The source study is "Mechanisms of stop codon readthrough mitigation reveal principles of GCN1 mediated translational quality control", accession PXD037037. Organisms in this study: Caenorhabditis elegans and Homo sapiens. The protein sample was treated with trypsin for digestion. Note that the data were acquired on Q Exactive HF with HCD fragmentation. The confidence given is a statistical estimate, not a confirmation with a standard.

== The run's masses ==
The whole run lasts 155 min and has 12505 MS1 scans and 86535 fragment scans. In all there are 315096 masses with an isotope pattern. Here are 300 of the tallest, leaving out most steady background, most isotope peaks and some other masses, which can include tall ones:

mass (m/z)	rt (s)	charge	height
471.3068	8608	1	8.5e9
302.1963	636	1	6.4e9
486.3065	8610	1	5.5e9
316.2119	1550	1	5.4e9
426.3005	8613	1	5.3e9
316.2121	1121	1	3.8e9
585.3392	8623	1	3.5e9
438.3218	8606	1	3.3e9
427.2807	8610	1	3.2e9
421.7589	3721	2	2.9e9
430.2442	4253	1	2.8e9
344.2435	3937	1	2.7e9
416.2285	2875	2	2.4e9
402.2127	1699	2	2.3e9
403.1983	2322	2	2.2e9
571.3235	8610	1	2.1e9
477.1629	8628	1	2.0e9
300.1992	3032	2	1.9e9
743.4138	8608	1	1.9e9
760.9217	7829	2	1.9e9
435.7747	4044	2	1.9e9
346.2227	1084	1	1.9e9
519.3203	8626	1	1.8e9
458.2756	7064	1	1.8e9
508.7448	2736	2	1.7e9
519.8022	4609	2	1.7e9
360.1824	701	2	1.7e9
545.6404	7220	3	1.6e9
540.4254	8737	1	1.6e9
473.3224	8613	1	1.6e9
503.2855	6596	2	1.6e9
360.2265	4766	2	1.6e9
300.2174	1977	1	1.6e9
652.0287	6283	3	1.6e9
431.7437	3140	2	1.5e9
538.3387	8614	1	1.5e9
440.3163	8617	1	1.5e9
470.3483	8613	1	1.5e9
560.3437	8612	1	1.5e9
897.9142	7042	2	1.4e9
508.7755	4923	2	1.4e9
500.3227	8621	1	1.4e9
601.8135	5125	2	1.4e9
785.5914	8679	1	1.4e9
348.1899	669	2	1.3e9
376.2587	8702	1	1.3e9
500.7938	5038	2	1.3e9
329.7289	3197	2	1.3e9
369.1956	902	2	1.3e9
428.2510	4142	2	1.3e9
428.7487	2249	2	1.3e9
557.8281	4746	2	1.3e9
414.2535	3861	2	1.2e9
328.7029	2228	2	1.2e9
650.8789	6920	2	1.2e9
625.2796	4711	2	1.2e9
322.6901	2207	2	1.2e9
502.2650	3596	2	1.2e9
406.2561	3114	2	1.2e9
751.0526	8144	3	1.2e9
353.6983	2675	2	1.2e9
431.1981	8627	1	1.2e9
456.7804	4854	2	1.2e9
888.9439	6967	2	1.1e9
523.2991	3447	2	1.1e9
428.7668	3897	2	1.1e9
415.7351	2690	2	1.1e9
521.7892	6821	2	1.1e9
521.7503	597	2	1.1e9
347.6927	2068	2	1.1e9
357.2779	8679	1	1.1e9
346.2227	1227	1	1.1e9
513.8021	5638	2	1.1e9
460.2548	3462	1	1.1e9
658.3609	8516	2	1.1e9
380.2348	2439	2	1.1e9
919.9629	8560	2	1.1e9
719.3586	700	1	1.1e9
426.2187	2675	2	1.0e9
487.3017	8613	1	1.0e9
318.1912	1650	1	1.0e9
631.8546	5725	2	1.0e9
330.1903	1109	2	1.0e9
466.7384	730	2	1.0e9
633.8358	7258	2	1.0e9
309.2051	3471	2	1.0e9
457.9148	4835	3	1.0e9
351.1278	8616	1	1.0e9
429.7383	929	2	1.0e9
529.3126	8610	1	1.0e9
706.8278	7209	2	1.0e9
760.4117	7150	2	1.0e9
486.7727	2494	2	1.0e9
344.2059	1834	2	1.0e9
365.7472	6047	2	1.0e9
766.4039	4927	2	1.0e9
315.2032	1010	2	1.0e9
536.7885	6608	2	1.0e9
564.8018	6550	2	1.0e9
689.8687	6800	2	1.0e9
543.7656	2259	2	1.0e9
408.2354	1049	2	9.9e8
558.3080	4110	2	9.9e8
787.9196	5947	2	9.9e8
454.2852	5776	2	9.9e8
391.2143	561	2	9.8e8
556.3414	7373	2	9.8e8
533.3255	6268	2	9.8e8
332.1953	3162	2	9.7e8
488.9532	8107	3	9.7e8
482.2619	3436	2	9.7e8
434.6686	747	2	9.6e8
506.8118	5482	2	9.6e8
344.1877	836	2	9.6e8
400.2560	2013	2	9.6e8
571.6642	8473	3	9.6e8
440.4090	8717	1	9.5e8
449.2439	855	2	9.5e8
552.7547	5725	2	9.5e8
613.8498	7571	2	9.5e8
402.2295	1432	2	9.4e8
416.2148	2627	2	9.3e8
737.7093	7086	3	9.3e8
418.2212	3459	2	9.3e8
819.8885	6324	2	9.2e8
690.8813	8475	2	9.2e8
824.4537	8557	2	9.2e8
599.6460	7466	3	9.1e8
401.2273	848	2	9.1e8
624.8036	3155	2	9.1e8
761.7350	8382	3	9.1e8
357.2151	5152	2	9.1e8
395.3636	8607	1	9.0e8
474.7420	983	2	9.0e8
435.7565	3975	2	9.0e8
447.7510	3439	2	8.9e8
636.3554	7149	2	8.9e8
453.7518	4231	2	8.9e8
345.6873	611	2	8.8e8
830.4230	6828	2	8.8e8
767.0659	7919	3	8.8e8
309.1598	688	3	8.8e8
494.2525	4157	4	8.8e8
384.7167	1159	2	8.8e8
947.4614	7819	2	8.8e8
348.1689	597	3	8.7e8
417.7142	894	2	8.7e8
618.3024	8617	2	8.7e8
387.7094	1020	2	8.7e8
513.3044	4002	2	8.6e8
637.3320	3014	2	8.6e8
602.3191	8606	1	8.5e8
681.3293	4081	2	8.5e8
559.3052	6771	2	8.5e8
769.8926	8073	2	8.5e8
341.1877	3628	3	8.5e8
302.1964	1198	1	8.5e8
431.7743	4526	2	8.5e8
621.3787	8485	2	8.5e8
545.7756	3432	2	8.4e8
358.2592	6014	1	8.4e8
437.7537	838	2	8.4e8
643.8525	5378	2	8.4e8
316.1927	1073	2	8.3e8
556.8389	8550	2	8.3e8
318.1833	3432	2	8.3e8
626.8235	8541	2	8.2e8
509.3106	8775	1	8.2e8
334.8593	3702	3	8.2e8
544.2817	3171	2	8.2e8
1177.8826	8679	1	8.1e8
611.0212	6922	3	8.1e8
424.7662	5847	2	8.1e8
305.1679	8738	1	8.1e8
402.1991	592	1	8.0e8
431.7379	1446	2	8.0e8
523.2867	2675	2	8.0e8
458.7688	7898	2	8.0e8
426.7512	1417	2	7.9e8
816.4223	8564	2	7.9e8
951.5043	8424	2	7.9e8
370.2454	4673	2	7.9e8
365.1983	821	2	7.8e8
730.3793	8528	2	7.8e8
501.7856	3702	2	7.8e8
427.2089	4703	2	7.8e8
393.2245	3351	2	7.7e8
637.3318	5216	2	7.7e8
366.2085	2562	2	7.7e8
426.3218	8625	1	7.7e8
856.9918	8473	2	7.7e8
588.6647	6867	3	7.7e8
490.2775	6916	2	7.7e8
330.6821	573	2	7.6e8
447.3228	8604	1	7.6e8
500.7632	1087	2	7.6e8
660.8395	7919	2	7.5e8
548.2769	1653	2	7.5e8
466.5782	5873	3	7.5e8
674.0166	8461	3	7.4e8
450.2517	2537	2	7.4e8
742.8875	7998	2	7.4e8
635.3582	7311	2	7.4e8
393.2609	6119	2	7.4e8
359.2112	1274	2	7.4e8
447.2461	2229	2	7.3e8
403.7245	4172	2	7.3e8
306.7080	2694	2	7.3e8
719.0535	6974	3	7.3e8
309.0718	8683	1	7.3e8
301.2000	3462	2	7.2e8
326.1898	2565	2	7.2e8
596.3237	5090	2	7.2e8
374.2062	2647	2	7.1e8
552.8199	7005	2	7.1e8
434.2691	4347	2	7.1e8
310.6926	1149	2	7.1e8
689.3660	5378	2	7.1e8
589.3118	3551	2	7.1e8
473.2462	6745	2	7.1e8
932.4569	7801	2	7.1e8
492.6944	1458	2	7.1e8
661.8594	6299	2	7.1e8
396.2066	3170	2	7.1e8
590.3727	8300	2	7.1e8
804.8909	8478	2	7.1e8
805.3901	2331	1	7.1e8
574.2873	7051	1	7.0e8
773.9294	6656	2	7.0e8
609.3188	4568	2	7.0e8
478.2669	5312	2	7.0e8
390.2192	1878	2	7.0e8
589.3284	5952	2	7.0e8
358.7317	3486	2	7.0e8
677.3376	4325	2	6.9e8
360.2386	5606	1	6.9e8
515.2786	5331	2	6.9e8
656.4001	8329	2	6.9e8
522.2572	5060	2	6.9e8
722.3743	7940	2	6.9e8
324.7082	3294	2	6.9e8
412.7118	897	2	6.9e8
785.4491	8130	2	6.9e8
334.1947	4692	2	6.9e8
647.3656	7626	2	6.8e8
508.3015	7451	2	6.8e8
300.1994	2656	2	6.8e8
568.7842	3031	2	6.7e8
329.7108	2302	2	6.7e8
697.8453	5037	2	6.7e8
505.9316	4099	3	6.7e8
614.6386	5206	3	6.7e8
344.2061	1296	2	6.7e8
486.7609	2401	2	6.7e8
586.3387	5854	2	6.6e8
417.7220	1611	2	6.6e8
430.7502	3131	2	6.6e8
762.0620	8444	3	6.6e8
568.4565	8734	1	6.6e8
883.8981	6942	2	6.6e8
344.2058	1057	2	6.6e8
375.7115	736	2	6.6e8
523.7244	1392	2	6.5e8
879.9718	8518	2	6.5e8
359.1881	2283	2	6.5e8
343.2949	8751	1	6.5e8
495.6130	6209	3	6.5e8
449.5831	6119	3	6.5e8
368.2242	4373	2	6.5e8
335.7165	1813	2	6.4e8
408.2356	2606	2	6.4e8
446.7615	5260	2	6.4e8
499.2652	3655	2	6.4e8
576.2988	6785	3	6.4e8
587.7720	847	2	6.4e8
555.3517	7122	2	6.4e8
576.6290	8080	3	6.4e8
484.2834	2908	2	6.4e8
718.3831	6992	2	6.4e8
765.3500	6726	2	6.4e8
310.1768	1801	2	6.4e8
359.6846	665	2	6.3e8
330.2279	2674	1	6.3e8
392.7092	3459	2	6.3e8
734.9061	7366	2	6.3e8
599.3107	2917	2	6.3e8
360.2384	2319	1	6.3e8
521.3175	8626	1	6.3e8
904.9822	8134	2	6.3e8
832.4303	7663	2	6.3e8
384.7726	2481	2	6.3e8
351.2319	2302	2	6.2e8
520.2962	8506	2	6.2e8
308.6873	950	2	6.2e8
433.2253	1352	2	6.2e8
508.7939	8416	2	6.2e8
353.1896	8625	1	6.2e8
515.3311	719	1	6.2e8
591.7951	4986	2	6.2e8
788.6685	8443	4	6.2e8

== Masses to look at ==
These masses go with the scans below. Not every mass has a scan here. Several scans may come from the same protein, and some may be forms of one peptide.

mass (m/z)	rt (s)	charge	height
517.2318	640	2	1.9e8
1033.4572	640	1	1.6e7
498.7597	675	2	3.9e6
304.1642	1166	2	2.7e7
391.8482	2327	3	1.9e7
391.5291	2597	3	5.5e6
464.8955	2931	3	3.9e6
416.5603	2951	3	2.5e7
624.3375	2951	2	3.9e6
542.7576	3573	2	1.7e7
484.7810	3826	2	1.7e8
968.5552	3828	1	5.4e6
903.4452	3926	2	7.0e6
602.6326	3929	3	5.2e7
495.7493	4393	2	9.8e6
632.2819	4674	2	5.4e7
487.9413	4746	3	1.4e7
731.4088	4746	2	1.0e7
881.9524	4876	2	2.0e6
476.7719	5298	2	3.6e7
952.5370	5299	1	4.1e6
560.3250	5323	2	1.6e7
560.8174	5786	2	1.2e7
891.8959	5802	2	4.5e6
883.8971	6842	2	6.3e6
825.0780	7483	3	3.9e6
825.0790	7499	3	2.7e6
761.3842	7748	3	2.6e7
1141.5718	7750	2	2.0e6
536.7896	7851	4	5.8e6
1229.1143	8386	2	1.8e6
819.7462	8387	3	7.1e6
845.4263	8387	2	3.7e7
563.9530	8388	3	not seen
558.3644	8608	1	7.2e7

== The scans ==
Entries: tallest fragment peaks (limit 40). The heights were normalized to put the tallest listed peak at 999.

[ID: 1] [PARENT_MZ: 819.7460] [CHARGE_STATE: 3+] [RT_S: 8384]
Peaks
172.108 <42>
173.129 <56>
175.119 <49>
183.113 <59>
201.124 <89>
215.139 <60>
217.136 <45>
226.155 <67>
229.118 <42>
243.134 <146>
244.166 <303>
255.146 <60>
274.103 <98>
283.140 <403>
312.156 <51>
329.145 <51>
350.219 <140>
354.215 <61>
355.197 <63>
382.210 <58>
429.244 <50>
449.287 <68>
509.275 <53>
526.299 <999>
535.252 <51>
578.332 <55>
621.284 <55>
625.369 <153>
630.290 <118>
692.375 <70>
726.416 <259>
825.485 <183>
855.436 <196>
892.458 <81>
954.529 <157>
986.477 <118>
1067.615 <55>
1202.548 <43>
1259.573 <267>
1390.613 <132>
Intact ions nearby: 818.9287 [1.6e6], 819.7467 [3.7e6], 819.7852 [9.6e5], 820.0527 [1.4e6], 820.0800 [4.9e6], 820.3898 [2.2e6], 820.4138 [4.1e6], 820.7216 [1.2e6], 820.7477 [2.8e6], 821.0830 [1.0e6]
Candidate sequences:
1) LVHVENYMTDGMLEVTVPGQPK: confident, 99%
Protein: MOSC domain-containing protein (CELE_F22B8.7, O45394)
Fragment assignments:
  244.166 y2
  429.244 y4
  526.299 y5
  625.369 y6
  726.416 y7
  825.485 y8
  954.529 y9
  1067.615 y10
  350.219 b3
  449.287 b4
  578.332 b5
  692.375 b6
  855.436 b7
  986.477 b8
  1202.548 b10
  1259.573 b11
  630.290 b11++
  1390.613 b12
  226.155 y2-H2O
  354.215 y3-H2O
  355.197 y3-NH3
  509.275 y5-NH3
  621.284 b11-H2O++
  173.129 int(VT-CO)
  183.113 int(VT-H2O)
  201.124 int(VT)
  215.139 int(LE-CO)
  229.118 int(VE)
  243.134 int(LE)
  274.103 int(TDG)
  283.140 int(PGQ)
  382.210 int(VPGQ)

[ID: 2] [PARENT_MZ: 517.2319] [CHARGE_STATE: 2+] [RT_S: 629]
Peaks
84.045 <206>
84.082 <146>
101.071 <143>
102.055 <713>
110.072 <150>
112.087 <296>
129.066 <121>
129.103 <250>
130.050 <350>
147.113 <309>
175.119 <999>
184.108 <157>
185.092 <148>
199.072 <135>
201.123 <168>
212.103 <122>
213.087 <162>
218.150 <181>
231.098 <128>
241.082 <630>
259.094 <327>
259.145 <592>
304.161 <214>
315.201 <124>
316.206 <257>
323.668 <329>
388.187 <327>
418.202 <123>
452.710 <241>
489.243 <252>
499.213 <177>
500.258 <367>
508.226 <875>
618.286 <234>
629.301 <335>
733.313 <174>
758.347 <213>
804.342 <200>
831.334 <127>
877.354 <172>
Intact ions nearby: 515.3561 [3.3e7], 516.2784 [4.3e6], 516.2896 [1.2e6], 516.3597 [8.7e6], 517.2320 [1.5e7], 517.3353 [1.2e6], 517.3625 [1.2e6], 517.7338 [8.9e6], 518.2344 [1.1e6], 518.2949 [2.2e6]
Candidate sequences:
1) (+42.01)-SEEEGRER: confident, 99%
Protein: Probable amino acid transporter skat-1 (skat-1, P34479)
Fragment assignments:
  175.119 y1
  304.161 y2
  259.145 y4++
  323.668 y5++
  388.187 y6++
  452.710 y7++
  130.050 b1
  259.094 b2
  500.258 y4-NH3
  629.301 y5-NH3
  758.347 y6-NH3
  241.082 b2-H2O
  102.055 a1
  231.098 a2
  508.226 parent-H2O++
  84.045 imm E-H2O
  112.087 imm R-NH3

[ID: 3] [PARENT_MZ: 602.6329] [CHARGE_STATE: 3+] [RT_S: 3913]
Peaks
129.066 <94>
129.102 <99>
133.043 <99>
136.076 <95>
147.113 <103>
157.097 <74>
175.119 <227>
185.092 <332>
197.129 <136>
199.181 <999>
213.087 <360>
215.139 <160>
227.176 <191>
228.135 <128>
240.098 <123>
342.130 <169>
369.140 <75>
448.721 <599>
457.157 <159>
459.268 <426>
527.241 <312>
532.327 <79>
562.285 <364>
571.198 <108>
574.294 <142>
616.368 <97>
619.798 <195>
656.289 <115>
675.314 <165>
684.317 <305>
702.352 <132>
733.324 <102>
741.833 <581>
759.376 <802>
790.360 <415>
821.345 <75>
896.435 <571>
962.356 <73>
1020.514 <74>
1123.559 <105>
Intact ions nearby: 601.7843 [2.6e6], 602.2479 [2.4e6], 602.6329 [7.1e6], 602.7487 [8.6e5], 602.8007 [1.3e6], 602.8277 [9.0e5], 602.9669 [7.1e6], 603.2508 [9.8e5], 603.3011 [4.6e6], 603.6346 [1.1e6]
Candidate sequences:
1) LIPDEDGGIHGQDGNIR: confident, 99%
Protein: Derlin-1 (cup-2, Q93561)
Fragment assignments:
  175.119 y1
  459.268 y4
  574.294 y5
  702.352 y6
  759.376 y7
  896.435 y8
  448.721 y8++
  1123.559 y11
  562.285 y11++
  619.798 y12++
  684.317 y13++
  741.833 y14++
  790.360 y15++
  527.241 y15+++
  227.176 b2
  675.314 y13-H2O++
  733.324 y14-NH3++
  199.181 a2
  185.092 int(PD-CO)
  213.087 int(PD)
  228.135 int(NI)
  342.130 int(PDE)
  457.157 int(PDED)
  571.198 int(PDEDGG)

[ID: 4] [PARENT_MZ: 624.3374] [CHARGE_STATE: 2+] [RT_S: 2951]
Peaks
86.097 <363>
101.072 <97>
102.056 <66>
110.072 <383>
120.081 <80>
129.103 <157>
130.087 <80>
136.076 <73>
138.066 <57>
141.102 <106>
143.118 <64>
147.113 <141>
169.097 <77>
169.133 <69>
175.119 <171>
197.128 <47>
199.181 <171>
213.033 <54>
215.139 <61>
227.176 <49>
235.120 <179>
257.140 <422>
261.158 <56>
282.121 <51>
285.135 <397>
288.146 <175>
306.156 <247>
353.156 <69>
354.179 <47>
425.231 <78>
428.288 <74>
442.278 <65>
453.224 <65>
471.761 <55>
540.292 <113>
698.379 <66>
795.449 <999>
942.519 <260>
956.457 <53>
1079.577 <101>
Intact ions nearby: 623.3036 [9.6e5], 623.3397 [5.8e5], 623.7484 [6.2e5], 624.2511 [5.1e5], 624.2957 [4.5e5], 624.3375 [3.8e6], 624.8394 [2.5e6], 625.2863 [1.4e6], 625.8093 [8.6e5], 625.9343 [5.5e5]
Candidate sequences:
1) APHFPQQPVAR: confident, 99%
Protein: Disorganized muscle protein 1 (dim-1, Q18066)
Fragment assignments:
  175.119 y1
  442.278 y4
  795.449 y7
  942.519 y8
  471.761 y8++
  1079.577 y9
  540.292 y9++
  169.097 b2
  306.156 b3
  453.224 b4
  288.146 b3-H2O
  141.102 a2
  425.231 a4
  169.133 int(PV-CO)
  197.128 int(PV)
  235.120 int(PH)
  257.140 int(HF-CO)
  285.135 int(HF)
  354.179 int(PQQ)
  101.072 imm Q
  110.072 imm H
  120.081 imm F

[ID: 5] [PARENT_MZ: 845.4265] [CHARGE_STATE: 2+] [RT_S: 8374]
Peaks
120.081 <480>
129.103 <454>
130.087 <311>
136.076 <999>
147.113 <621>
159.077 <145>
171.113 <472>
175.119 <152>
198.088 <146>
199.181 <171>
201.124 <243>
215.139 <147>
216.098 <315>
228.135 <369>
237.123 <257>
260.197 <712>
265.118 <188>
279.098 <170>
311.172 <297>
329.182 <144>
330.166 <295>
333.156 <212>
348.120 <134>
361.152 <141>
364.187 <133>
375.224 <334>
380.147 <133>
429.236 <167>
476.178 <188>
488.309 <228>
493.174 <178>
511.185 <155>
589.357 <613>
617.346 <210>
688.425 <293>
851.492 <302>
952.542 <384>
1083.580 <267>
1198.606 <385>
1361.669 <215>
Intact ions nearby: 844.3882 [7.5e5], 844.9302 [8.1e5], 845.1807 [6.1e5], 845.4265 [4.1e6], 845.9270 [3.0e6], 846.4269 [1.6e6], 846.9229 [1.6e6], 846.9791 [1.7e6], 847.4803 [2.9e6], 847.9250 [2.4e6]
Candidate sequences:
1) IGGTYDMTYVTLDIK: confident, 99%
Protein: Transthyretin-like protein 16 (ttr-16, P55955)
Fragment assignments:
  147.113 y1
  260.197 y2
  375.224 y3
  488.309 y4
  589.357 y5
  688.425 y6
  851.492 y7
  952.542 y8
  1083.580 y9
  1198.606 y10
  1361.669 y11
  171.113 b2
  228.135 b3
  329.182 b4
  129.103 y1-H2O
  130.087 y1-NH3
  311.172 b4-H2O
  159.077 int(GT)
  198.088 int(GGT-H2O)
  201.124 int(VT)
  215.139 int(TL)
  216.098 int(GGT)
  237.123 int(TY-CO)
  265.118 int(TY)
  279.098 int(YD)
  330.166 int(TLD)
  348.120 int(DMT)
  364.187 int(TYV)
  380.147 int(TYD)
  429.236 int(VTLD)
  511.185 int(TYDM)
  136.076 imm Y

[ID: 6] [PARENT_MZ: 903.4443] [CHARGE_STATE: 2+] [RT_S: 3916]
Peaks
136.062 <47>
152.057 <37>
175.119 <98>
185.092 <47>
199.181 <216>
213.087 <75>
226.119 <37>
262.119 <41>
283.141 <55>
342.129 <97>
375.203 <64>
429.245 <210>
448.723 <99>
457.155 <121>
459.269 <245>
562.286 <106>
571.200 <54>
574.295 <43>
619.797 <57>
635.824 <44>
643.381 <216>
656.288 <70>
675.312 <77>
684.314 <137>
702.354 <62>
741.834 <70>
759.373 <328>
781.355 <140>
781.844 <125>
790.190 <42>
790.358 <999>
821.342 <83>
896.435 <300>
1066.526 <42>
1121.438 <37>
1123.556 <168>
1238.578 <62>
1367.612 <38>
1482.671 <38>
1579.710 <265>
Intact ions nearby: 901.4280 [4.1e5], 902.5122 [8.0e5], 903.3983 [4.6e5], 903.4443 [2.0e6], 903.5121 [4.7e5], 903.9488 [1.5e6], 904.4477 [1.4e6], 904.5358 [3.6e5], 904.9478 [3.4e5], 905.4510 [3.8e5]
Same neutral mass as scan 3, in a different charge state and at about the same time. Recurring here: scan 3's y8, y8++, y11, y11++, y12++, y13++, y14++ and y15++.
Candidate sequences:
1) LIPDEDGGIHGQDGNIR: confident, 99%
Protein: Derlin-1 (cup-2, Q93561)
Fragment assignments:
  175.119 y1
  459.269 y4
  574.295 y5
  702.354 y6
  759.373 y7
  896.435 y8
  448.723 y8++
  1066.526 y10
  1123.556 y11
  562.286 y11++
  1238.578 y12
  619.797 y12++
  1367.612 y13
  684.314 y13++
  1482.671 y14
  741.834 y14++
  1579.710 y15
  790.358 y15++
  675.312 y13-H2O++
  781.355 y15-H2O++
  781.844 y15-NH3++
  199.181 a2
  185.092 int(PD-CO)
  213.087 int(PD)
  342.129 int(PDE)
  457.155 int(PDED)
  571.200 int(PDEDGG)

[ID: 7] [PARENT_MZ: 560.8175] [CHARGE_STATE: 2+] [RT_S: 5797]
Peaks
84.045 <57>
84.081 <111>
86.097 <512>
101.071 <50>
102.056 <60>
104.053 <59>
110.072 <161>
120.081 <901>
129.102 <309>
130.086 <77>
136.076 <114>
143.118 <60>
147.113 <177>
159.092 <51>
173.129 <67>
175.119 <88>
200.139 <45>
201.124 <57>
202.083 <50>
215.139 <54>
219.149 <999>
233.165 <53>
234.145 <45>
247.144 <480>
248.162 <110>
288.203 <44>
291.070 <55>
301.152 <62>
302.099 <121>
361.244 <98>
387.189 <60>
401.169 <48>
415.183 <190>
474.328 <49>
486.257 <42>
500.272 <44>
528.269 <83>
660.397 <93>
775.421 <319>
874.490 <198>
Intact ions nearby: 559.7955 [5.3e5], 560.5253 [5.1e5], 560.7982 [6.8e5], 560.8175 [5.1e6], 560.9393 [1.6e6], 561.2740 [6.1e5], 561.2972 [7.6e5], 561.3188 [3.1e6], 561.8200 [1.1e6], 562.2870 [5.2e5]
Candidate sequences:
1) VFVN(+0.98)GELITK: confident, 99%
Protein: Endoplasmic reticulum resident protein 44.2 (erp-44.2, Q17688)
Fragment assignments:
  147.113 y1
  248.162 y2
  361.244 y3
  474.328 y4
  660.397 y6
  775.421 y7
  874.490 y8
  247.144 b2
  129.102 y1-H2O
  130.086 y1-NH3
  219.149 a2
  215.139 int(IT)
  302.099 int(N(+0.98)GE)
  401.169 int(VN(+0.98)GE)
  415.183 int(N(+0.98)GEL)
  84.045 imm E-H2O
  84.081 imm K-NH3
  86.097 imm L/I
  102.056 imm E
  120.081 imm F

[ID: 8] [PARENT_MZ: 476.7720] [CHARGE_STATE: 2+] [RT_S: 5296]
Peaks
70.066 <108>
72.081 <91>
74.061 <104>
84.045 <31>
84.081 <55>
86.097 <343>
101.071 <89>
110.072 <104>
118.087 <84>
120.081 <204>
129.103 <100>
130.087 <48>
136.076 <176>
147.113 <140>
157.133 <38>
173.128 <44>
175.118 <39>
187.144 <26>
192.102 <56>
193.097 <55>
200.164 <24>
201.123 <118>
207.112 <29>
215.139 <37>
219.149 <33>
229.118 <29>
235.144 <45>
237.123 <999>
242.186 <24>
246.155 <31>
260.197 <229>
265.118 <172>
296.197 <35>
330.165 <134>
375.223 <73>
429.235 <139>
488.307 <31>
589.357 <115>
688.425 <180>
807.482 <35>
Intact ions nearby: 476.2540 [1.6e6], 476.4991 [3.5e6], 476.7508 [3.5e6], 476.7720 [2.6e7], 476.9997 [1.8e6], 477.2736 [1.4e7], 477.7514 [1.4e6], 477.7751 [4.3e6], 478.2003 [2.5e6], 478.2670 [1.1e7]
Against scan 5, the neutral mass is about 737.31 Da lighter. The peaks in common include that scan's y1, y2, y3, y4, y5 and y6.
Candidate sequences:
1) TYVTLDIK: confident, 99%
Protein: Transthyretin-like protein 16 (ttr-16, P55955)
Fragment assignments:
  147.113 y1
  260.197 y2
  375.223 y3
  488.307 y4
  589.357 y5
  688.425 y6
  265.118 b2
  129.103 y1-H2O
  130.087 y1-NH3
  242.186 y2-H2O
  74.061 a1
  237.123 a2
  173.128 int(VT-CO)
  187.144 int(TL-CO)
  201.123 int(VT)
  215.139 int(TL)
  229.118 int(LD)
  330.165 int(TLD)
  429.235 int(VTLD)
  72.081 imm V
  84.081 imm K-NH3
  86.097 imm L/I
  136.076 imm Y

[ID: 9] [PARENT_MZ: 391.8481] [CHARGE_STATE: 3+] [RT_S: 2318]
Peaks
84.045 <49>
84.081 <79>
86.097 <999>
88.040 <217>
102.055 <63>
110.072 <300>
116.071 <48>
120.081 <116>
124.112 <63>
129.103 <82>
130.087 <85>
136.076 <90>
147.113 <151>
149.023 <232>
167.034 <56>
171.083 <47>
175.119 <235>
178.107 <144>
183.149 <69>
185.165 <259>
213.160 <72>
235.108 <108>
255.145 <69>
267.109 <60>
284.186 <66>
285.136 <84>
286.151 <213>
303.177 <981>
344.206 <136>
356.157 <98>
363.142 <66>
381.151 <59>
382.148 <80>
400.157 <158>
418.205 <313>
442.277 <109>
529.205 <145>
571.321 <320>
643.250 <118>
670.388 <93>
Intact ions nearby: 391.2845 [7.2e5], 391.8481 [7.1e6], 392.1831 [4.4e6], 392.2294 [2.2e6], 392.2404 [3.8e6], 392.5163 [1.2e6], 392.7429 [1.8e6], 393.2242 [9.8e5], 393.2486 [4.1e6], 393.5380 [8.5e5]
Candidate sequences:
1) DFHENLDQR: confident, 99%
Protein: Endoplasmic reticulum resident protein 44.2 (erp-44.2, Q17688)
Fragment assignments:
  175.119 y1
  303.177 y2
  418.205 y3
  529.205 b4
  643.250 b5
  286.151 y2-NH3
  382.148 b3-H2O
  88.040 a1
  235.108 a2
  267.109 int(HE)
  285.136 int(FH)
  363.142 int(HEN-H2O)
  381.151 int(HEN)
  84.045 imm E-H2O
  86.097 imm L/I
  102.055 imm E
  110.072 imm H
  120.081 imm F

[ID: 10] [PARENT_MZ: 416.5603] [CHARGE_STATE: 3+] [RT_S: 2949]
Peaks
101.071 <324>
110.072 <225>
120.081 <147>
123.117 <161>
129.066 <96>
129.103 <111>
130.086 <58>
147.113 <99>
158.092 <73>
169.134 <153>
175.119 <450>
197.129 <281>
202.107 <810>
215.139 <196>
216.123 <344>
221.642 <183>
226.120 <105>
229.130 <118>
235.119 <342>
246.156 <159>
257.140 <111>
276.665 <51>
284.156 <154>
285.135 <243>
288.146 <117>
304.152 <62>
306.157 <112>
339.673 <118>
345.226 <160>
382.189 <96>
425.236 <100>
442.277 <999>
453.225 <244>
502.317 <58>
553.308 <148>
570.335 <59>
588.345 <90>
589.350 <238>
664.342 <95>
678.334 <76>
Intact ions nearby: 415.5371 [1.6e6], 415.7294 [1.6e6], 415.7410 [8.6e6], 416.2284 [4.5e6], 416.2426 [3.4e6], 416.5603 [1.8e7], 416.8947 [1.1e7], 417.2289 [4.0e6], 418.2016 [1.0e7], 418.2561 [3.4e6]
The same neutral mass as scan 4, in a different charge state and at about the same time. The peaks in common include that scan's b3, b4, y1 and y4.
Candidate sequences:
1) APHFPQQPVAR: confident, 99%
Protein: Disorganized muscle protein 1 (dim-1, Q18066)
Fragment assignments:
  175.119 y1
  246.156 y2
  345.226 y3
  442.277 y4
  221.642 y4++
  570.335 y5
  306.157 b3
  453.225 b4
  678.334 b6
  339.673 b6++
  158.092 y1-NH3
  229.130 y2-NH3
  553.308 y5-NH3
  288.146 b3-H2O
  169.134 int(PV-CO)
  197.129 int(PV)
  226.120 int(PQ)
  235.119 int(PH)
  257.140 int(HF-CO)
  285.135 int(HF)
  382.189 int(PHF)
  101.071 imm Q
  110.072 imm H
  120.081 imm F

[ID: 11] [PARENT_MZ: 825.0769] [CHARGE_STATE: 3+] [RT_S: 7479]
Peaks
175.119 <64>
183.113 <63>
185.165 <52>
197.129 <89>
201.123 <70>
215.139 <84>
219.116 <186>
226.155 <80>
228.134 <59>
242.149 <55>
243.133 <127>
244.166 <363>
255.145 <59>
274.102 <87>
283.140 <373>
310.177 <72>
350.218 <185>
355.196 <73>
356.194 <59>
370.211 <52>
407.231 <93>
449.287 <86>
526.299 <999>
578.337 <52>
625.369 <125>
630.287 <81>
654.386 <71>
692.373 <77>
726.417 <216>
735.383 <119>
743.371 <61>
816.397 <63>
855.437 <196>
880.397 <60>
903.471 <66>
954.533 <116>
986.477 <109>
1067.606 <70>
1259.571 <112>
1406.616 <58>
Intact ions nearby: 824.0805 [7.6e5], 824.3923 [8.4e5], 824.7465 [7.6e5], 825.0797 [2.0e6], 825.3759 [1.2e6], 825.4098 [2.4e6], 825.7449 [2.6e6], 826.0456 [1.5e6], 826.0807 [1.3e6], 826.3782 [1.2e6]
Relative to scan 1, the neutral mass is about 15.99 Da heavier. Recurring here: scan 1's b11, b11++, y2, y5, y6, y7, y9 and y10. Moved by the same mass: that scan's b12 to 1406.616.
Candidate sequences:
1) LVHVENYMTDGM(+15.99)LEVTVPGQPK: confident, 99%
Protein: MOSC domain-containing protein (CELE_F22B8.7, O45394)
Fragment assignments:
  244.166 y2
  526.299 y5
  625.369 y6
  726.417 y7
  954.533 y9
  1067.606 y10
  350.218 b3
  449.287 b4
  578.337 b5
  692.373 b6
  855.437 b7
  986.477 b8
  1259.571 b11
  630.287 b11++
  1406.616 b12
  226.155 y2-H2O
  355.196 y3-NH3
  185.165 a2
  183.113 int(VT-H2O)
  197.129 int(VP)
  201.123 int(VT)
  215.139 int(LE-CO)
  243.133 int(LE)
  274.102 int(TDG)
  283.140 int(PGQ)

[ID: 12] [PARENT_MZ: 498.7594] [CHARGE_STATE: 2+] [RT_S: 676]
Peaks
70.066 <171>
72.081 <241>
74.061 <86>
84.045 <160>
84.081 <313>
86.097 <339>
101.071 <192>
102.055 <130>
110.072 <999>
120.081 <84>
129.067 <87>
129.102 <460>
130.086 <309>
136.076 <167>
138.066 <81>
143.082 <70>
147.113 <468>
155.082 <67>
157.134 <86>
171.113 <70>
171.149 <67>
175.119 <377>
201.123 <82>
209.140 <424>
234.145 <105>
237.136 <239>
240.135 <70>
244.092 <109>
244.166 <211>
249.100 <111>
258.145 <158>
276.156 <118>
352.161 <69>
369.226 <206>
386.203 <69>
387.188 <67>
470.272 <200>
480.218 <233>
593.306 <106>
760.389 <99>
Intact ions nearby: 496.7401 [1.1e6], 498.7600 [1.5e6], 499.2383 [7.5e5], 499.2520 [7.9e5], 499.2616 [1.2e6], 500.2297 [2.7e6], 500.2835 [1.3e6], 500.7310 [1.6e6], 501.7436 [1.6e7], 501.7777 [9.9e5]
Candidate sequences:
1) HVDQIQEK: confident, 99%
Protein: Exocyst complex component 2 (sec-5, Q22706)
Fragment assignments:
  147.113 y1
  276.156 y2
  760.389 y6
  237.136 b2
  352.161 b3
  480.218 b4
  593.306 b5
  129.102 y1-H2O
  130.086 y1-NH3
  258.145 y2-H2O
  386.203 y3-H2O
  387.188 y3-NH3
  209.140 a2
  244.092 int(DQ)
  72.081 imm V
  84.045 imm E-H2O
  84.081 imm K-NH3
  86.097 imm L/I
  101.071 imm Q
  102.055 imm E
  110.072 imm H

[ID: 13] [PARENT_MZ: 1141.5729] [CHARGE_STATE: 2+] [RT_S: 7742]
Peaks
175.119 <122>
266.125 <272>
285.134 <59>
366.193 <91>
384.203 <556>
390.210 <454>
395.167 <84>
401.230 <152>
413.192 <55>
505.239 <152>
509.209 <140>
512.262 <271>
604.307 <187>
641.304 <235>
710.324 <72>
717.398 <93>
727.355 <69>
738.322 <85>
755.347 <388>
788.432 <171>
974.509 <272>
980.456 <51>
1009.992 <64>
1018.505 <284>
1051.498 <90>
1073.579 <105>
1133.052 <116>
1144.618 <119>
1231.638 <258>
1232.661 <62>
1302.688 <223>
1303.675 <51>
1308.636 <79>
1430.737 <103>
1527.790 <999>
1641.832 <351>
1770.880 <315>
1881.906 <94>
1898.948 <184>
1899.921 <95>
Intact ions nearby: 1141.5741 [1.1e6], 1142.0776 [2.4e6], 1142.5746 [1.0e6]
Candidate sequences:
1) VFHQENPQASAVWAIVDSQR: confident, 99%
Protein: Endoplasmic reticulum resident protein 44.2 (erp-44.2, Q17688)
Fragment assignments:
  175.119 y1
  390.210 y3
  505.239 y4
  604.307 y5
  717.398 y6
  788.432 y7
  974.509 y8
  1073.579 y9
  1144.618 y10
  1231.638 y11
  1302.688 y12
  1430.737 y13
  1527.790 y14
  1641.832 y15
  1770.880 y16
  1898.948 y17
  1018.505 y18++
  384.203 b3
  512.262 b4
  641.304 b5
  755.347 b6
  980.456 b8
  1051.498 b9
  1308.636 b12
  1881.906 y17-NH3
  1009.992 y18-NH3++
  366.193 b3-H2O
  738.322 b6-NH3
  727.355 a6
  1133.052 parent-NH3++
  266.125 int(HQ)
  285.134 int(FH)
  395.167 int(HQE)
  413.192 int(FHQ)
  509.209 int(HQEN)

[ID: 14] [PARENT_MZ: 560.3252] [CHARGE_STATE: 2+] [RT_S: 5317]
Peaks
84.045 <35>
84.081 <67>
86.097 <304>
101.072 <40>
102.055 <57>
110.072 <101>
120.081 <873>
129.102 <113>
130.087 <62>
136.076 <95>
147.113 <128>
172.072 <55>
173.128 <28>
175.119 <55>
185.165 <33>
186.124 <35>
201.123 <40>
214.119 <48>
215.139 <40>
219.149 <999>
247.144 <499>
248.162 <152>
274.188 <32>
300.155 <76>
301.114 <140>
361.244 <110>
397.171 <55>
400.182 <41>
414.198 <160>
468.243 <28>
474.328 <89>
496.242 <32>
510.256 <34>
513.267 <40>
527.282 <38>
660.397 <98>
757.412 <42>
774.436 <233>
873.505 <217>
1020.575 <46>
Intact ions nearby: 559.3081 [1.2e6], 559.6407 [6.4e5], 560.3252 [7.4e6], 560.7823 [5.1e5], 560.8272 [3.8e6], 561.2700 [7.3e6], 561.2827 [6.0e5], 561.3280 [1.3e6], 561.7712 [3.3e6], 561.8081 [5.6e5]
Relative to scan 7, the neutral mass is about 0.98 Da lighter. Shared peaks include scan 7's b2, y1, y2, y3, y4 and y6. Moved by the same mass: that scan's y7 to 774.436, y8 to 873.505.
Candidate sequences:
1) VFVNGELITK: confident, 99%
Protein: Endoplasmic reticulum resident protein 44.2 (erp-44.2, Q17688)
Fragment assignments:
  147.113 y1
  248.162 y2
  361.244 y3
  474.328 y4
  660.397 y6
  774.436 y7
  873.505 y8
  1020.575 y9
  247.144 b2
  129.102 y1-H2O
  130.087 y1-NH3
  757.412 y7-NH3
  219.149 a2
  172.072 int(NG)
  186.124 int(VN-CO)
  214.119 int(VN)
  215.139 int(IT)
  300.155 int(GEL)
  301.114 int(NGE)
  400.182 int(VNGE)
  414.198 int(NGEL)
  84.045 imm E-H2O
  84.081 imm K-NH3
  86.097 imm L/I
  102.055 imm E
  120.081 imm F

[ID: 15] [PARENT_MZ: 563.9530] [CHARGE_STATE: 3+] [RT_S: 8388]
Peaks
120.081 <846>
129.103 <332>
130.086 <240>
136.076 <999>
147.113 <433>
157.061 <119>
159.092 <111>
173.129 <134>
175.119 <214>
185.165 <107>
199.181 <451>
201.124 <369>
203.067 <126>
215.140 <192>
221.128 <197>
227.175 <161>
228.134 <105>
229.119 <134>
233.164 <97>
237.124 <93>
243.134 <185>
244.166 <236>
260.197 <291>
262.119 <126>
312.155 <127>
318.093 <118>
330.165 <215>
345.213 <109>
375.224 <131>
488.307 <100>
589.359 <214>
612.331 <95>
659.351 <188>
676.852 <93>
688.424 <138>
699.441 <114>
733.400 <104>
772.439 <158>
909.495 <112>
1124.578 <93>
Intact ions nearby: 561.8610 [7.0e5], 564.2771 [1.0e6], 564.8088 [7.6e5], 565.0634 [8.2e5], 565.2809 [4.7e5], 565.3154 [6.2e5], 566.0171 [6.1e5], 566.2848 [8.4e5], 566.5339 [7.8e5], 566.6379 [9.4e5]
Same neutral mass as scan 5, in a different charge state and at about the same time. Recurring here: that scan's b3, y1, y2, y3, y4, y5 and y6.
Candidate sequences:
1) IGGTYDMTYVTLDIK: confident, 99%
Protein: Transthyretin-like protein 16 (ttr-16, P55955)
Fragment assignments:
  147.113 y1
  260.197 y2
  375.224 y3
  488.307 y4
  589.359 y5
  688.424 y6
  228.134 b3
  129.103 y1-H2O
  130.086 y1-NH3
  312.155 int(TLD-H2O)
  330.165 int(TLD)
  136.076 imm Y

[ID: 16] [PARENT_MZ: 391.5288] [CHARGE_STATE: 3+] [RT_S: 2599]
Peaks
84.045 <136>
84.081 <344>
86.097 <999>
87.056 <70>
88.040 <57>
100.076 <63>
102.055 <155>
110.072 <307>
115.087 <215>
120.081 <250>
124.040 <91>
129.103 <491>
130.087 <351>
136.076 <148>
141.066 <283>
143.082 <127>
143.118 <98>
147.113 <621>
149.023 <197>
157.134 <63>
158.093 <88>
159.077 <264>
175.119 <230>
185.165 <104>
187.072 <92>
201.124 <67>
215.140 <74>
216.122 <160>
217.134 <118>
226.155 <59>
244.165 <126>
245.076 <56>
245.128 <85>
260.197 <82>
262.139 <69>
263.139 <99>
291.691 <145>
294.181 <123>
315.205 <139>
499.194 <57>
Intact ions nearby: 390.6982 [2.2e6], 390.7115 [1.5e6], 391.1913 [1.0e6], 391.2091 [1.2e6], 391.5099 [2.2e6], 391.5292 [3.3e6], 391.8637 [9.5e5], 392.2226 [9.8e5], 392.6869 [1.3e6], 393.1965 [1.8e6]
Candidate sequences:
1) GENADHFAALK: fairly confident, 90%
Protein: Exocyst complex component 2 (sec-5, Q22706)
Fragment assignments:
  147.113 y1
  260.197 y2
  187.072 b2
  129.103 y1-H2O
  130.087 y1-NH3
  159.077 a2
  115.087 int(AA-CO)
  143.082 int(AA)
  84.045 imm E-H2O
  84.081 imm K-NH3
  86.097 imm L/I
  87.056 imm N
  88.040 imm D
  102.055 imm E
  110.072 imm H
  120.081 imm F

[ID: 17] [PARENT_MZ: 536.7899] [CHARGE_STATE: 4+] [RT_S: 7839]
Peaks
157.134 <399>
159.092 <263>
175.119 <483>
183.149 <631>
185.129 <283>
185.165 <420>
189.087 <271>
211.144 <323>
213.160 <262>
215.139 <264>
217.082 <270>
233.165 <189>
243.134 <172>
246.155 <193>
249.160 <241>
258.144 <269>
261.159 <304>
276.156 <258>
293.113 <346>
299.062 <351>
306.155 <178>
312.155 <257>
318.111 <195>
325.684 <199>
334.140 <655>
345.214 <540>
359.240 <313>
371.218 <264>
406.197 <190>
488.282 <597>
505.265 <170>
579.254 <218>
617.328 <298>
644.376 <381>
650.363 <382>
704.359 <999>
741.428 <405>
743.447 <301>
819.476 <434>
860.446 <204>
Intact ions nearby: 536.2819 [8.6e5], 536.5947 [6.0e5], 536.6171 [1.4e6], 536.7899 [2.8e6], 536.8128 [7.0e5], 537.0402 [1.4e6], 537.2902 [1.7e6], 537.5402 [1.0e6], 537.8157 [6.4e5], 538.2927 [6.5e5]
Candidate sequences:
1) LPLGQATIDHFMGLPAHPTK: tentative, 60%
2) something unlisted: tentative, 40%
Protein: glutamine synthetase (gln-6, O02225), if the peptide is right
Fragment assignments:
  345.214 y3
  650.363 y6
  325.684 y6++
  211.144 b2
  183.149 a2

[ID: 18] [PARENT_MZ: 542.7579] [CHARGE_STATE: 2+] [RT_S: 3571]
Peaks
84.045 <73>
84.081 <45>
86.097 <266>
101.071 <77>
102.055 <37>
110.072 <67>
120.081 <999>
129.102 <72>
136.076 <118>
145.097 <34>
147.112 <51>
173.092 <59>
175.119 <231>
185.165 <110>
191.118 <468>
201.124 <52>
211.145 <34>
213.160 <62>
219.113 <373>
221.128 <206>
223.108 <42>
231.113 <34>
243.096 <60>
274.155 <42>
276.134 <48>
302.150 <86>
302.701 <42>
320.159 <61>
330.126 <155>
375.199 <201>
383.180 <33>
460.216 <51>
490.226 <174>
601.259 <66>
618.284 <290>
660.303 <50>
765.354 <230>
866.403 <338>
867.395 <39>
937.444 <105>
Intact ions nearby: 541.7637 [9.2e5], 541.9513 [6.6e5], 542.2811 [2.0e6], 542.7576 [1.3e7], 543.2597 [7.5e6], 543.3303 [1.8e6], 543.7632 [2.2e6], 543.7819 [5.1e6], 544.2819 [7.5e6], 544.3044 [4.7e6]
Candidate sequences:
1) FATFQDAER: confident, 99%
Protein: RRM domain-containing protein (sup-46, Q9XVS2)
Fragment assignments:
  175.119 y1
  375.199 y3
  490.226 y4
  618.284 y5
  765.354 y6
  383.180 y6++
  866.403 y7
  937.444 y8
  219.113 b2
  320.159 b3
  601.259 y5-NH3
  460.216 y8-H2O++
  302.150 b3-H2O
  191.118 a2
  145.097 int(AT-CO)
  173.092 int(AT)
  276.134 int(FQ)
  84.045 imm E-H2O
  101.071 imm Q
  102.055 imm E
  120.081 imm F

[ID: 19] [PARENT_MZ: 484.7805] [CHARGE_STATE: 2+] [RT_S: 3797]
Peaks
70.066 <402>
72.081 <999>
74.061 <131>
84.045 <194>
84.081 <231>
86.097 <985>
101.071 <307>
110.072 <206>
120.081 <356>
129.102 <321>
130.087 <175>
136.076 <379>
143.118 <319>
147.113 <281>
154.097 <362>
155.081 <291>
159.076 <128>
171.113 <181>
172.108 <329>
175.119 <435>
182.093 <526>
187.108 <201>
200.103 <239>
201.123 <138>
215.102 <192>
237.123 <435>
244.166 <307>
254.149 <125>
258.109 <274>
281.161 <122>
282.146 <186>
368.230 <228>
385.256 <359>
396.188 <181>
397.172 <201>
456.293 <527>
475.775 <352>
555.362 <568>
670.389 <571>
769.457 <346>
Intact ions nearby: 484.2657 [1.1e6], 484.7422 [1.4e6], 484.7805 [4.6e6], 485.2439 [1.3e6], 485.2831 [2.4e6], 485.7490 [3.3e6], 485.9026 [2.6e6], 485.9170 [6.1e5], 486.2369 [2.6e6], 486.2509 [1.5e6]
Candidate sequences:
1) QAVDVAPLR: confident, 99%
Protein: Small ribosomal subunit protein uS7 (rps-5, P49041)
Fragment assignments:
  175.119 y1
  385.256 y3
  456.293 y4
  555.362 y5
  670.389 y6
  769.457 y7
  200.103 b2
  368.230 y3-NH3
  182.093 b2-H2O
  281.161 b3-H2O
  282.146 b3-NH3
  396.188 b4-H2O
  397.172 b4-NH3
  101.071 a1
  172.108 a2
  475.775 parent-H2O++
  143.118 int(AV-CO)
  171.113 int(AV)
  187.108 int(VD-CO)
  215.102 int(VD)
  70.066 imm P
  72.081 imm V
  84.045 imm Q-NH3
  86.097 imm L/I

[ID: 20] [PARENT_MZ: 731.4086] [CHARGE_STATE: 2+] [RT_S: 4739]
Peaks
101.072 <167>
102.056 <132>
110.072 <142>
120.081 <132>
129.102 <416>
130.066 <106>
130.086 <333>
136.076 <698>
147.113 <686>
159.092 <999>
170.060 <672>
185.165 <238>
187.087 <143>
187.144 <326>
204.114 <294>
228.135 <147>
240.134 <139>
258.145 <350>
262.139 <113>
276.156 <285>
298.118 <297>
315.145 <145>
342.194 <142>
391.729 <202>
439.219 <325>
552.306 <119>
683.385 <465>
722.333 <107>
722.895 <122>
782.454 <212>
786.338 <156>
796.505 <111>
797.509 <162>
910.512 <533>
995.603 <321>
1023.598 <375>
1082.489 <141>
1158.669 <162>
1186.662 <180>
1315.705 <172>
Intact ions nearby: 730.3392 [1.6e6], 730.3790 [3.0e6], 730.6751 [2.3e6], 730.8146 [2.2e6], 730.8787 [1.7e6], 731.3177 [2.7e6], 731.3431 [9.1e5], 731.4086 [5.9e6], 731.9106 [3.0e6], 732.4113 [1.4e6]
Candidate sequences:
1) RLANVEVQLYEK: confident, 99%
Protein: Transthyretin-like protein 16 (ttr-16, P55955)
Fragment assignments:
  147.113 y1
  276.156 y2
  439.219 y3
  552.306 y4
  683.385 b6
  342.194 b6++
  782.454 b7
  391.729 b7++
  910.512 b8
  1023.598 b9
  1186.662 b10
  1315.705 b11
  129.102 y1-H2O
  130.086 y1-NH3
  258.145 y2-H2O
  995.603 a9
  1158.669 a10
  722.895 parent-NH3++
  228.135 int(VQ)
  101.072 imm Q
  102.056 imm E
  136.076 imm Y

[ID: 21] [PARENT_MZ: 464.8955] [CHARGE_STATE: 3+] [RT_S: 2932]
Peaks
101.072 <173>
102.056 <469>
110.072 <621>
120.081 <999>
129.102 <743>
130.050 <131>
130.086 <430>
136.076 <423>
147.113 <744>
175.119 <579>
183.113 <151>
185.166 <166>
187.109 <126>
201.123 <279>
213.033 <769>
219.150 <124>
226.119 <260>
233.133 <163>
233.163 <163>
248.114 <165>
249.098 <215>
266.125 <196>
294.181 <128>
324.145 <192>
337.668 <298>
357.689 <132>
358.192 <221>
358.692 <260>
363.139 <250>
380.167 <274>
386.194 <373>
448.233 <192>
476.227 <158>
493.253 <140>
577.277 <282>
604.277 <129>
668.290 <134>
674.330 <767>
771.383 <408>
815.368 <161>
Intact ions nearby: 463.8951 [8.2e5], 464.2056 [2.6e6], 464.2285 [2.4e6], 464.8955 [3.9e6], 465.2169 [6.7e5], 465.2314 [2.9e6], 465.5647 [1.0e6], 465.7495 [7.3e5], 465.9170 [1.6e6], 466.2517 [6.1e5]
Candidate sequences:
1) QHNIEPPLC(+57.02)ER: confident, 99%
Protein: RRM domain-containing protein (sup-46, Q9XVS2)
Fragment assignments:
  175.119 y1
  577.277 y4
  674.330 y5
  337.668 y5++
  771.383 y6
  386.194 y6++
  266.125 b2
  380.167 b3
  493.253 b4
  248.114 b2-H2O
  249.098 b2-NH3
  363.139 b3-NH3
  476.227 b4-NH3
  101.072 a1
  102.056 imm E
  110.072 imm H

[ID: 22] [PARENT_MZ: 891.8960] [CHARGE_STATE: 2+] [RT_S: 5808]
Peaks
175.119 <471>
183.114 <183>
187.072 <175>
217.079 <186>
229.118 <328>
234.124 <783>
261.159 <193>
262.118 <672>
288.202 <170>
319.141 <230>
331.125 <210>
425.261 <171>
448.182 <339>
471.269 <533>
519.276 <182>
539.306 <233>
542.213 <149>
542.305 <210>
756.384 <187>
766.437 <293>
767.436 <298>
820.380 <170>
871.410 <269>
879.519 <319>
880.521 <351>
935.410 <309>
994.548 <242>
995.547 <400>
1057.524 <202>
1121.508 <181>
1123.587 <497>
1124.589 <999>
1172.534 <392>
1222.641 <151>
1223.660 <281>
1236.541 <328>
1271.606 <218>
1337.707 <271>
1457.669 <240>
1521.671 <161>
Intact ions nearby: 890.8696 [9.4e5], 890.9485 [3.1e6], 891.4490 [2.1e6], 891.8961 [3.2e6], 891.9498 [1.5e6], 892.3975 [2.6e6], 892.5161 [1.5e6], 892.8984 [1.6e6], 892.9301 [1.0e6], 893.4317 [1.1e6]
Candidate sequences:
1) NFGEVDSVDM(+15.99)MAPGAAR: tentative, 50%
2) NFGEVDSVDMM(+15.99)APGAAR: tentative, 45%
The doubt is over which residue is modified.
Protein: RRM domain-containing protein (sup-46, Q9XVS2)
Fragment assignments (best match):
  175.119 y1
  471.269 y5
  542.305 y6
  820.380 y8
  935.410 y9
  1121.508 y11
  1236.541 y12
  1521.671 y15
  262.118 b2
  319.141 b3
  448.182 b4
  756.384 y8-CH4SO
  871.410 y9-CH4SO
  1172.534 y12-CH4SO
  1271.606 y13-CH4SO
  1457.669 y15-CH4SO
  234.124 a2
Probably mixed in: IDSENVEDINLNHLR (2+), giving b2 229.118, y2 288.202, y3 425.261, y4 539.306, y6 766.437, y7 879.519, y8 994.548, y9 1123.587

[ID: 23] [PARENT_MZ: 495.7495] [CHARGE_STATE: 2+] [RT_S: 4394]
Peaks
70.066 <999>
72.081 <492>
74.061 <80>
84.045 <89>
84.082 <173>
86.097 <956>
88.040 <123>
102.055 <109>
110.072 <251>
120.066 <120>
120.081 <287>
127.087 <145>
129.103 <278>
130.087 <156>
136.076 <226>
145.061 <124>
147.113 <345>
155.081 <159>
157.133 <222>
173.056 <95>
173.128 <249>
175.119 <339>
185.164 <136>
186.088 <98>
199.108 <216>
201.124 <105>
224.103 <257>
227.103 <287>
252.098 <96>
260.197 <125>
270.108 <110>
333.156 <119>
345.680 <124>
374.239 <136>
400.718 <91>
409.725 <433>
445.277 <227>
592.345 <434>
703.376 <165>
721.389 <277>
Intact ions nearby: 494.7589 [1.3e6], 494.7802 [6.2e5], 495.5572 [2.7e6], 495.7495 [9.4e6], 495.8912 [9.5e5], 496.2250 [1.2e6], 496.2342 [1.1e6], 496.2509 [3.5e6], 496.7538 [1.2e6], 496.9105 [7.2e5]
Candidate sequences:
1) DGPEFANLK: confident, 99%
Protein: Endoplasmic reticulum resident protein 44.2 (erp-44.2, Q17688)
Fragment assignments:
  147.113 y1
  260.197 y2
  374.239 y3
  445.277 y4
  592.345 y5
  721.389 y6
  409.725 y7++
  173.056 b2
  270.108 b3
  129.103 y1-H2O
  130.087 y1-NH3
  703.376 y6-H2O
  400.718 y7-H2O++
  252.098 b3-H2O
  88.040 a1
  145.061 a2
  127.087 int(GP-CO)
  155.081 int(GP)
  186.088 int(AN)
  199.108 int(PE-CO)
  227.103 int(PE)
  333.156 int(FAN)
  70.066 imm P
  84.045 imm E-H2O
  84.082 imm K-NH3
  86.097 imm L/I
  102.055 imm E
  120.081 imm F

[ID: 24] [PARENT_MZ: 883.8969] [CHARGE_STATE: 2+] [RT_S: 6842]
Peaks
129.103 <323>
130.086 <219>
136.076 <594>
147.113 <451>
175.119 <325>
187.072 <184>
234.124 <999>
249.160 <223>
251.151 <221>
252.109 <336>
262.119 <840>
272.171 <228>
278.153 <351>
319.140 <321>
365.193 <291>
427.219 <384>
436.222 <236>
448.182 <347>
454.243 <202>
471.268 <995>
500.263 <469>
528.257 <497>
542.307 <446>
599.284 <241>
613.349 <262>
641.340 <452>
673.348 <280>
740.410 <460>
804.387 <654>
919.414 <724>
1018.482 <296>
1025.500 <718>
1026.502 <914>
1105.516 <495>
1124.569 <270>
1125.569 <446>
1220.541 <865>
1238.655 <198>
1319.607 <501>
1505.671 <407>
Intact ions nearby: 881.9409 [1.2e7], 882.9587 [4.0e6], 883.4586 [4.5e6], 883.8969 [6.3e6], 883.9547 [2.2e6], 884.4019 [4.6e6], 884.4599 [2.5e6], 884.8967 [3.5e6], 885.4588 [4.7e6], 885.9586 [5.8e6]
Candidate sequences:
1) NFGEVDSVDMMAPGAAR: confident, 99%
Protein: RRM domain-containing protein (sup-46, Q9XVS2)
Fragment assignments:
  175.119 y1
  471.268 y5
  542.307 y6
  673.348 y7
  804.387 y8
  919.414 y9
  1018.482 y10
  1105.516 y11
  1220.541 y12
  1319.607 y13
  1505.671 y15
  262.119 b2
  319.140 b3
  448.182 b4
  454.243 y5-NH3
  234.124 a2
  187.072 int(GE)

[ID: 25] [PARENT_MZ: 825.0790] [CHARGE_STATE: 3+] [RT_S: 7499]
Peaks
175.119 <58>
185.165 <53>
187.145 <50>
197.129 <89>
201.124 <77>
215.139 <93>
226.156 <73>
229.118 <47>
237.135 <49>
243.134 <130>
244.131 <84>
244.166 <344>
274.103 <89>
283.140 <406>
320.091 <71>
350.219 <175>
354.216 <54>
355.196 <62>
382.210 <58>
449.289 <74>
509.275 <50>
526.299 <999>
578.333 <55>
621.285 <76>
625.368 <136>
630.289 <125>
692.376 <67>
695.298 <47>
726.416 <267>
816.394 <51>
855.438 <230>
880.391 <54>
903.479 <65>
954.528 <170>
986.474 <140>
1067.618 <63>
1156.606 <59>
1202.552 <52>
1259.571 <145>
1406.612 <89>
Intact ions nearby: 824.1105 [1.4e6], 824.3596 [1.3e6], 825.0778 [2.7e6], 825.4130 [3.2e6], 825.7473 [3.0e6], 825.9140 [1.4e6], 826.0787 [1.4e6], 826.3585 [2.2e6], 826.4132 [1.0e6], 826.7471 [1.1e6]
Same precursor as scan 11 and at about the same time. Recurring here: that scan's b11++, b12, y2, y5, y6, y7, y9 and y10.
Candidate sequences:
1) LVHVENYMTDGM(+15.99)LEVTVPGQPK: confident, 99%
Protein: MOSC domain-containing protein (CELE_F22B8.7, O45394)
Fragment assignments:
  244.166 y2
  526.299 y5
  625.368 y6
  726.416 y7
  954.528 y9
  1067.618 y10
  350.219 b3
  449.289 b4
  578.333 b5
  692.376 b6
  855.438 b7
  986.474 b8
  1202.552 b10
  1259.571 b11
  630.289 b11++
  1406.612 b12
  226.156 y2-H2O
  354.216 y3-H2O
  355.196 y3-NH3
  509.275 y5-NH3
  621.285 b11-H2O++
  695.298 b12-NH3++
  185.165 a2
  197.129 int(VP)
  201.124 int(VT)
  215.139 int(LE-CO)
  229.118 int(VE)
  237.135 int(VH)
  243.134 int(LE)
  274.103 int(TDG)
  283.140 int(PGQ)
  320.091 int(DGM(+15.99))
  382.210 int(VPGQ)

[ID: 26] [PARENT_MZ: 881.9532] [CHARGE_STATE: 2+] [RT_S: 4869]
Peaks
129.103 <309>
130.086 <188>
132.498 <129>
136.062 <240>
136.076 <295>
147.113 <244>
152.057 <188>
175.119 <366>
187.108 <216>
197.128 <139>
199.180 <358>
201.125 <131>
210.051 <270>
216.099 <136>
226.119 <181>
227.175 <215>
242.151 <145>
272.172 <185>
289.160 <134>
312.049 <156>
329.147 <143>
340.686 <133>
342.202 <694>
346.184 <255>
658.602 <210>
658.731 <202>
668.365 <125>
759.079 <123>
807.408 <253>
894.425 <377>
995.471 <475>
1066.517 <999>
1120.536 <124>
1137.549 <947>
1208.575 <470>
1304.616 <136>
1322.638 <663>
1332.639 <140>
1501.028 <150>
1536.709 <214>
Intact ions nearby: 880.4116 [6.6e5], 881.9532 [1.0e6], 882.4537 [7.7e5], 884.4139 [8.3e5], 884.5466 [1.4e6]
Candidate sequences:
1) LLDVNAAATSSSTSVGGGR: confident, 99%
Protein: PH domain-containing protein (CELE_F22G12.5, A0A0K3AR51)
Fragment assignments:
  175.119 y1
  289.160 y3
  346.184 y4
  807.408 y9
  894.425 y10
  995.471 y11
  1066.517 y12
  1137.549 y13
  1208.575 y14
  1322.638 y15
  1536.709 y17
  227.175 b2
  342.202 b3
  1120.536 y13-NH3
  1304.616 y15-H2O
  199.180 a2
  187.108 int(SV)
  329.147 int(DVN)

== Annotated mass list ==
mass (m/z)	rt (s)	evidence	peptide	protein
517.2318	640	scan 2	(+42.01)-SEEEGRER	skat-1
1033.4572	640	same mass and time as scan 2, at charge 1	(+42.01)-SEEEGRER	skat-1
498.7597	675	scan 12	HVDQIQEK	sec-5
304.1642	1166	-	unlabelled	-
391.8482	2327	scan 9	DFHENLDQR	erp-44.2
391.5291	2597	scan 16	GENADHFAALK	sec-5
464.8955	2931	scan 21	QHNIEPPLC(+57.02)ER	sup-46
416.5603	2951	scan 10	APHFPQQPVAR	dim-1
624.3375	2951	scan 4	APHFPQQPVAR	dim-1
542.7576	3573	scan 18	FATFQDAER	sup-46
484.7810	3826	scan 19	QAVDVAPLR	rps-5
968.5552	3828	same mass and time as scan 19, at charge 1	QAVDVAPLR	rps-5
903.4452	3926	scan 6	LIPDEDGGIHGQDGNIR	cup-2
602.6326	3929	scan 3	LIPDEDGGIHGQDGNIR	cup-2
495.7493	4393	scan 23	DGPEFANLK	erp-44.2
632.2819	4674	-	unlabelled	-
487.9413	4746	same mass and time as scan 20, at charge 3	RLANVEVQLYEK	ttr-16
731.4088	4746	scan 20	RLANVEVQLYEK	ttr-16
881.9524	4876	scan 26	LLDVNAAATSSSTSVGGGR	PH domain-containing protein (A0A0K3AR51)
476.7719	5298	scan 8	TYVTLDIK	ttr-16
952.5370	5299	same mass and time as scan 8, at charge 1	TYVTLDIK	ttr-16
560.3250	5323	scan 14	VFVNGELITK	erp-44.2
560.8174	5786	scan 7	VFVN(+0.98)GELITK	erp-44.2
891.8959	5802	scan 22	NFGEVDSVDM(+15.99)MAPGAAR (site uncertain)	sup-46
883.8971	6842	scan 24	NFGEVDSVDMMAPGAAR	sup-46
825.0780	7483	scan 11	LVHVENYMTDGM(+15.99)LEVTVPGQPK	MOSC domain-containing protein (O45394)
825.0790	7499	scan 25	LVHVENYMTDGM(+15.99)LEVTVPGQPK	MOSC domain-containing protein (O45394)
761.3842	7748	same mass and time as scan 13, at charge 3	VFHQENPQASAVWAIVDSQR	erp-44.2
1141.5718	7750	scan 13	VFHQENPQASAVWAIVDSQR	erp-44.2
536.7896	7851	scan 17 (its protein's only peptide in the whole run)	LPLGQATIDHFMGLPAHPTK (uncertain)	gln-6, if the peptide is right (rests on one peptide)
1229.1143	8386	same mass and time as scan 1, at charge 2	LVHVENYMTDGMLEVTVPGQPK	MOSC domain-containing protein (O45394)
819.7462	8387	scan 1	LVHVENYMTDGMLEVTVPGQPK	MOSC domain-containing protein (O45394)
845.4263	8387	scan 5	IGGTYDMTYVTLDIK	ttr-16
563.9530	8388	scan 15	IGGTYDMTYVTLDIK	ttr-16
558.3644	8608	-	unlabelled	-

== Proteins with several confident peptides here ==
- Scans 5, 8, 15 and 20: 3 peptides of Transthyretin-like protein 16 (ttr-16, P55955). These scans cover residues 36-47 and 109-123 of its 132 residues.
- Scans 7, 9, 13, 14 and 23: 4 peptides of Endoplasmic reticulum resident protein 44.2 (erp-44.2, Q17688). These scans cover residues 70-89, 107-116, 166-174 and 351-359 of its 413 residues.
- Scans 12 and 16: 2 peptides of Exocyst complex component 2 (sec-5, Q22706). These scans cover residues 231-241 and 701-708 of its 884 residues.
- Scans 18, 21, 22 and 24: 3 peptides of RRM domain-containing protein (sup-46, Q9XVS2). These scans cover residues 179-189, 407-423 and 426-434 of its 454 residues.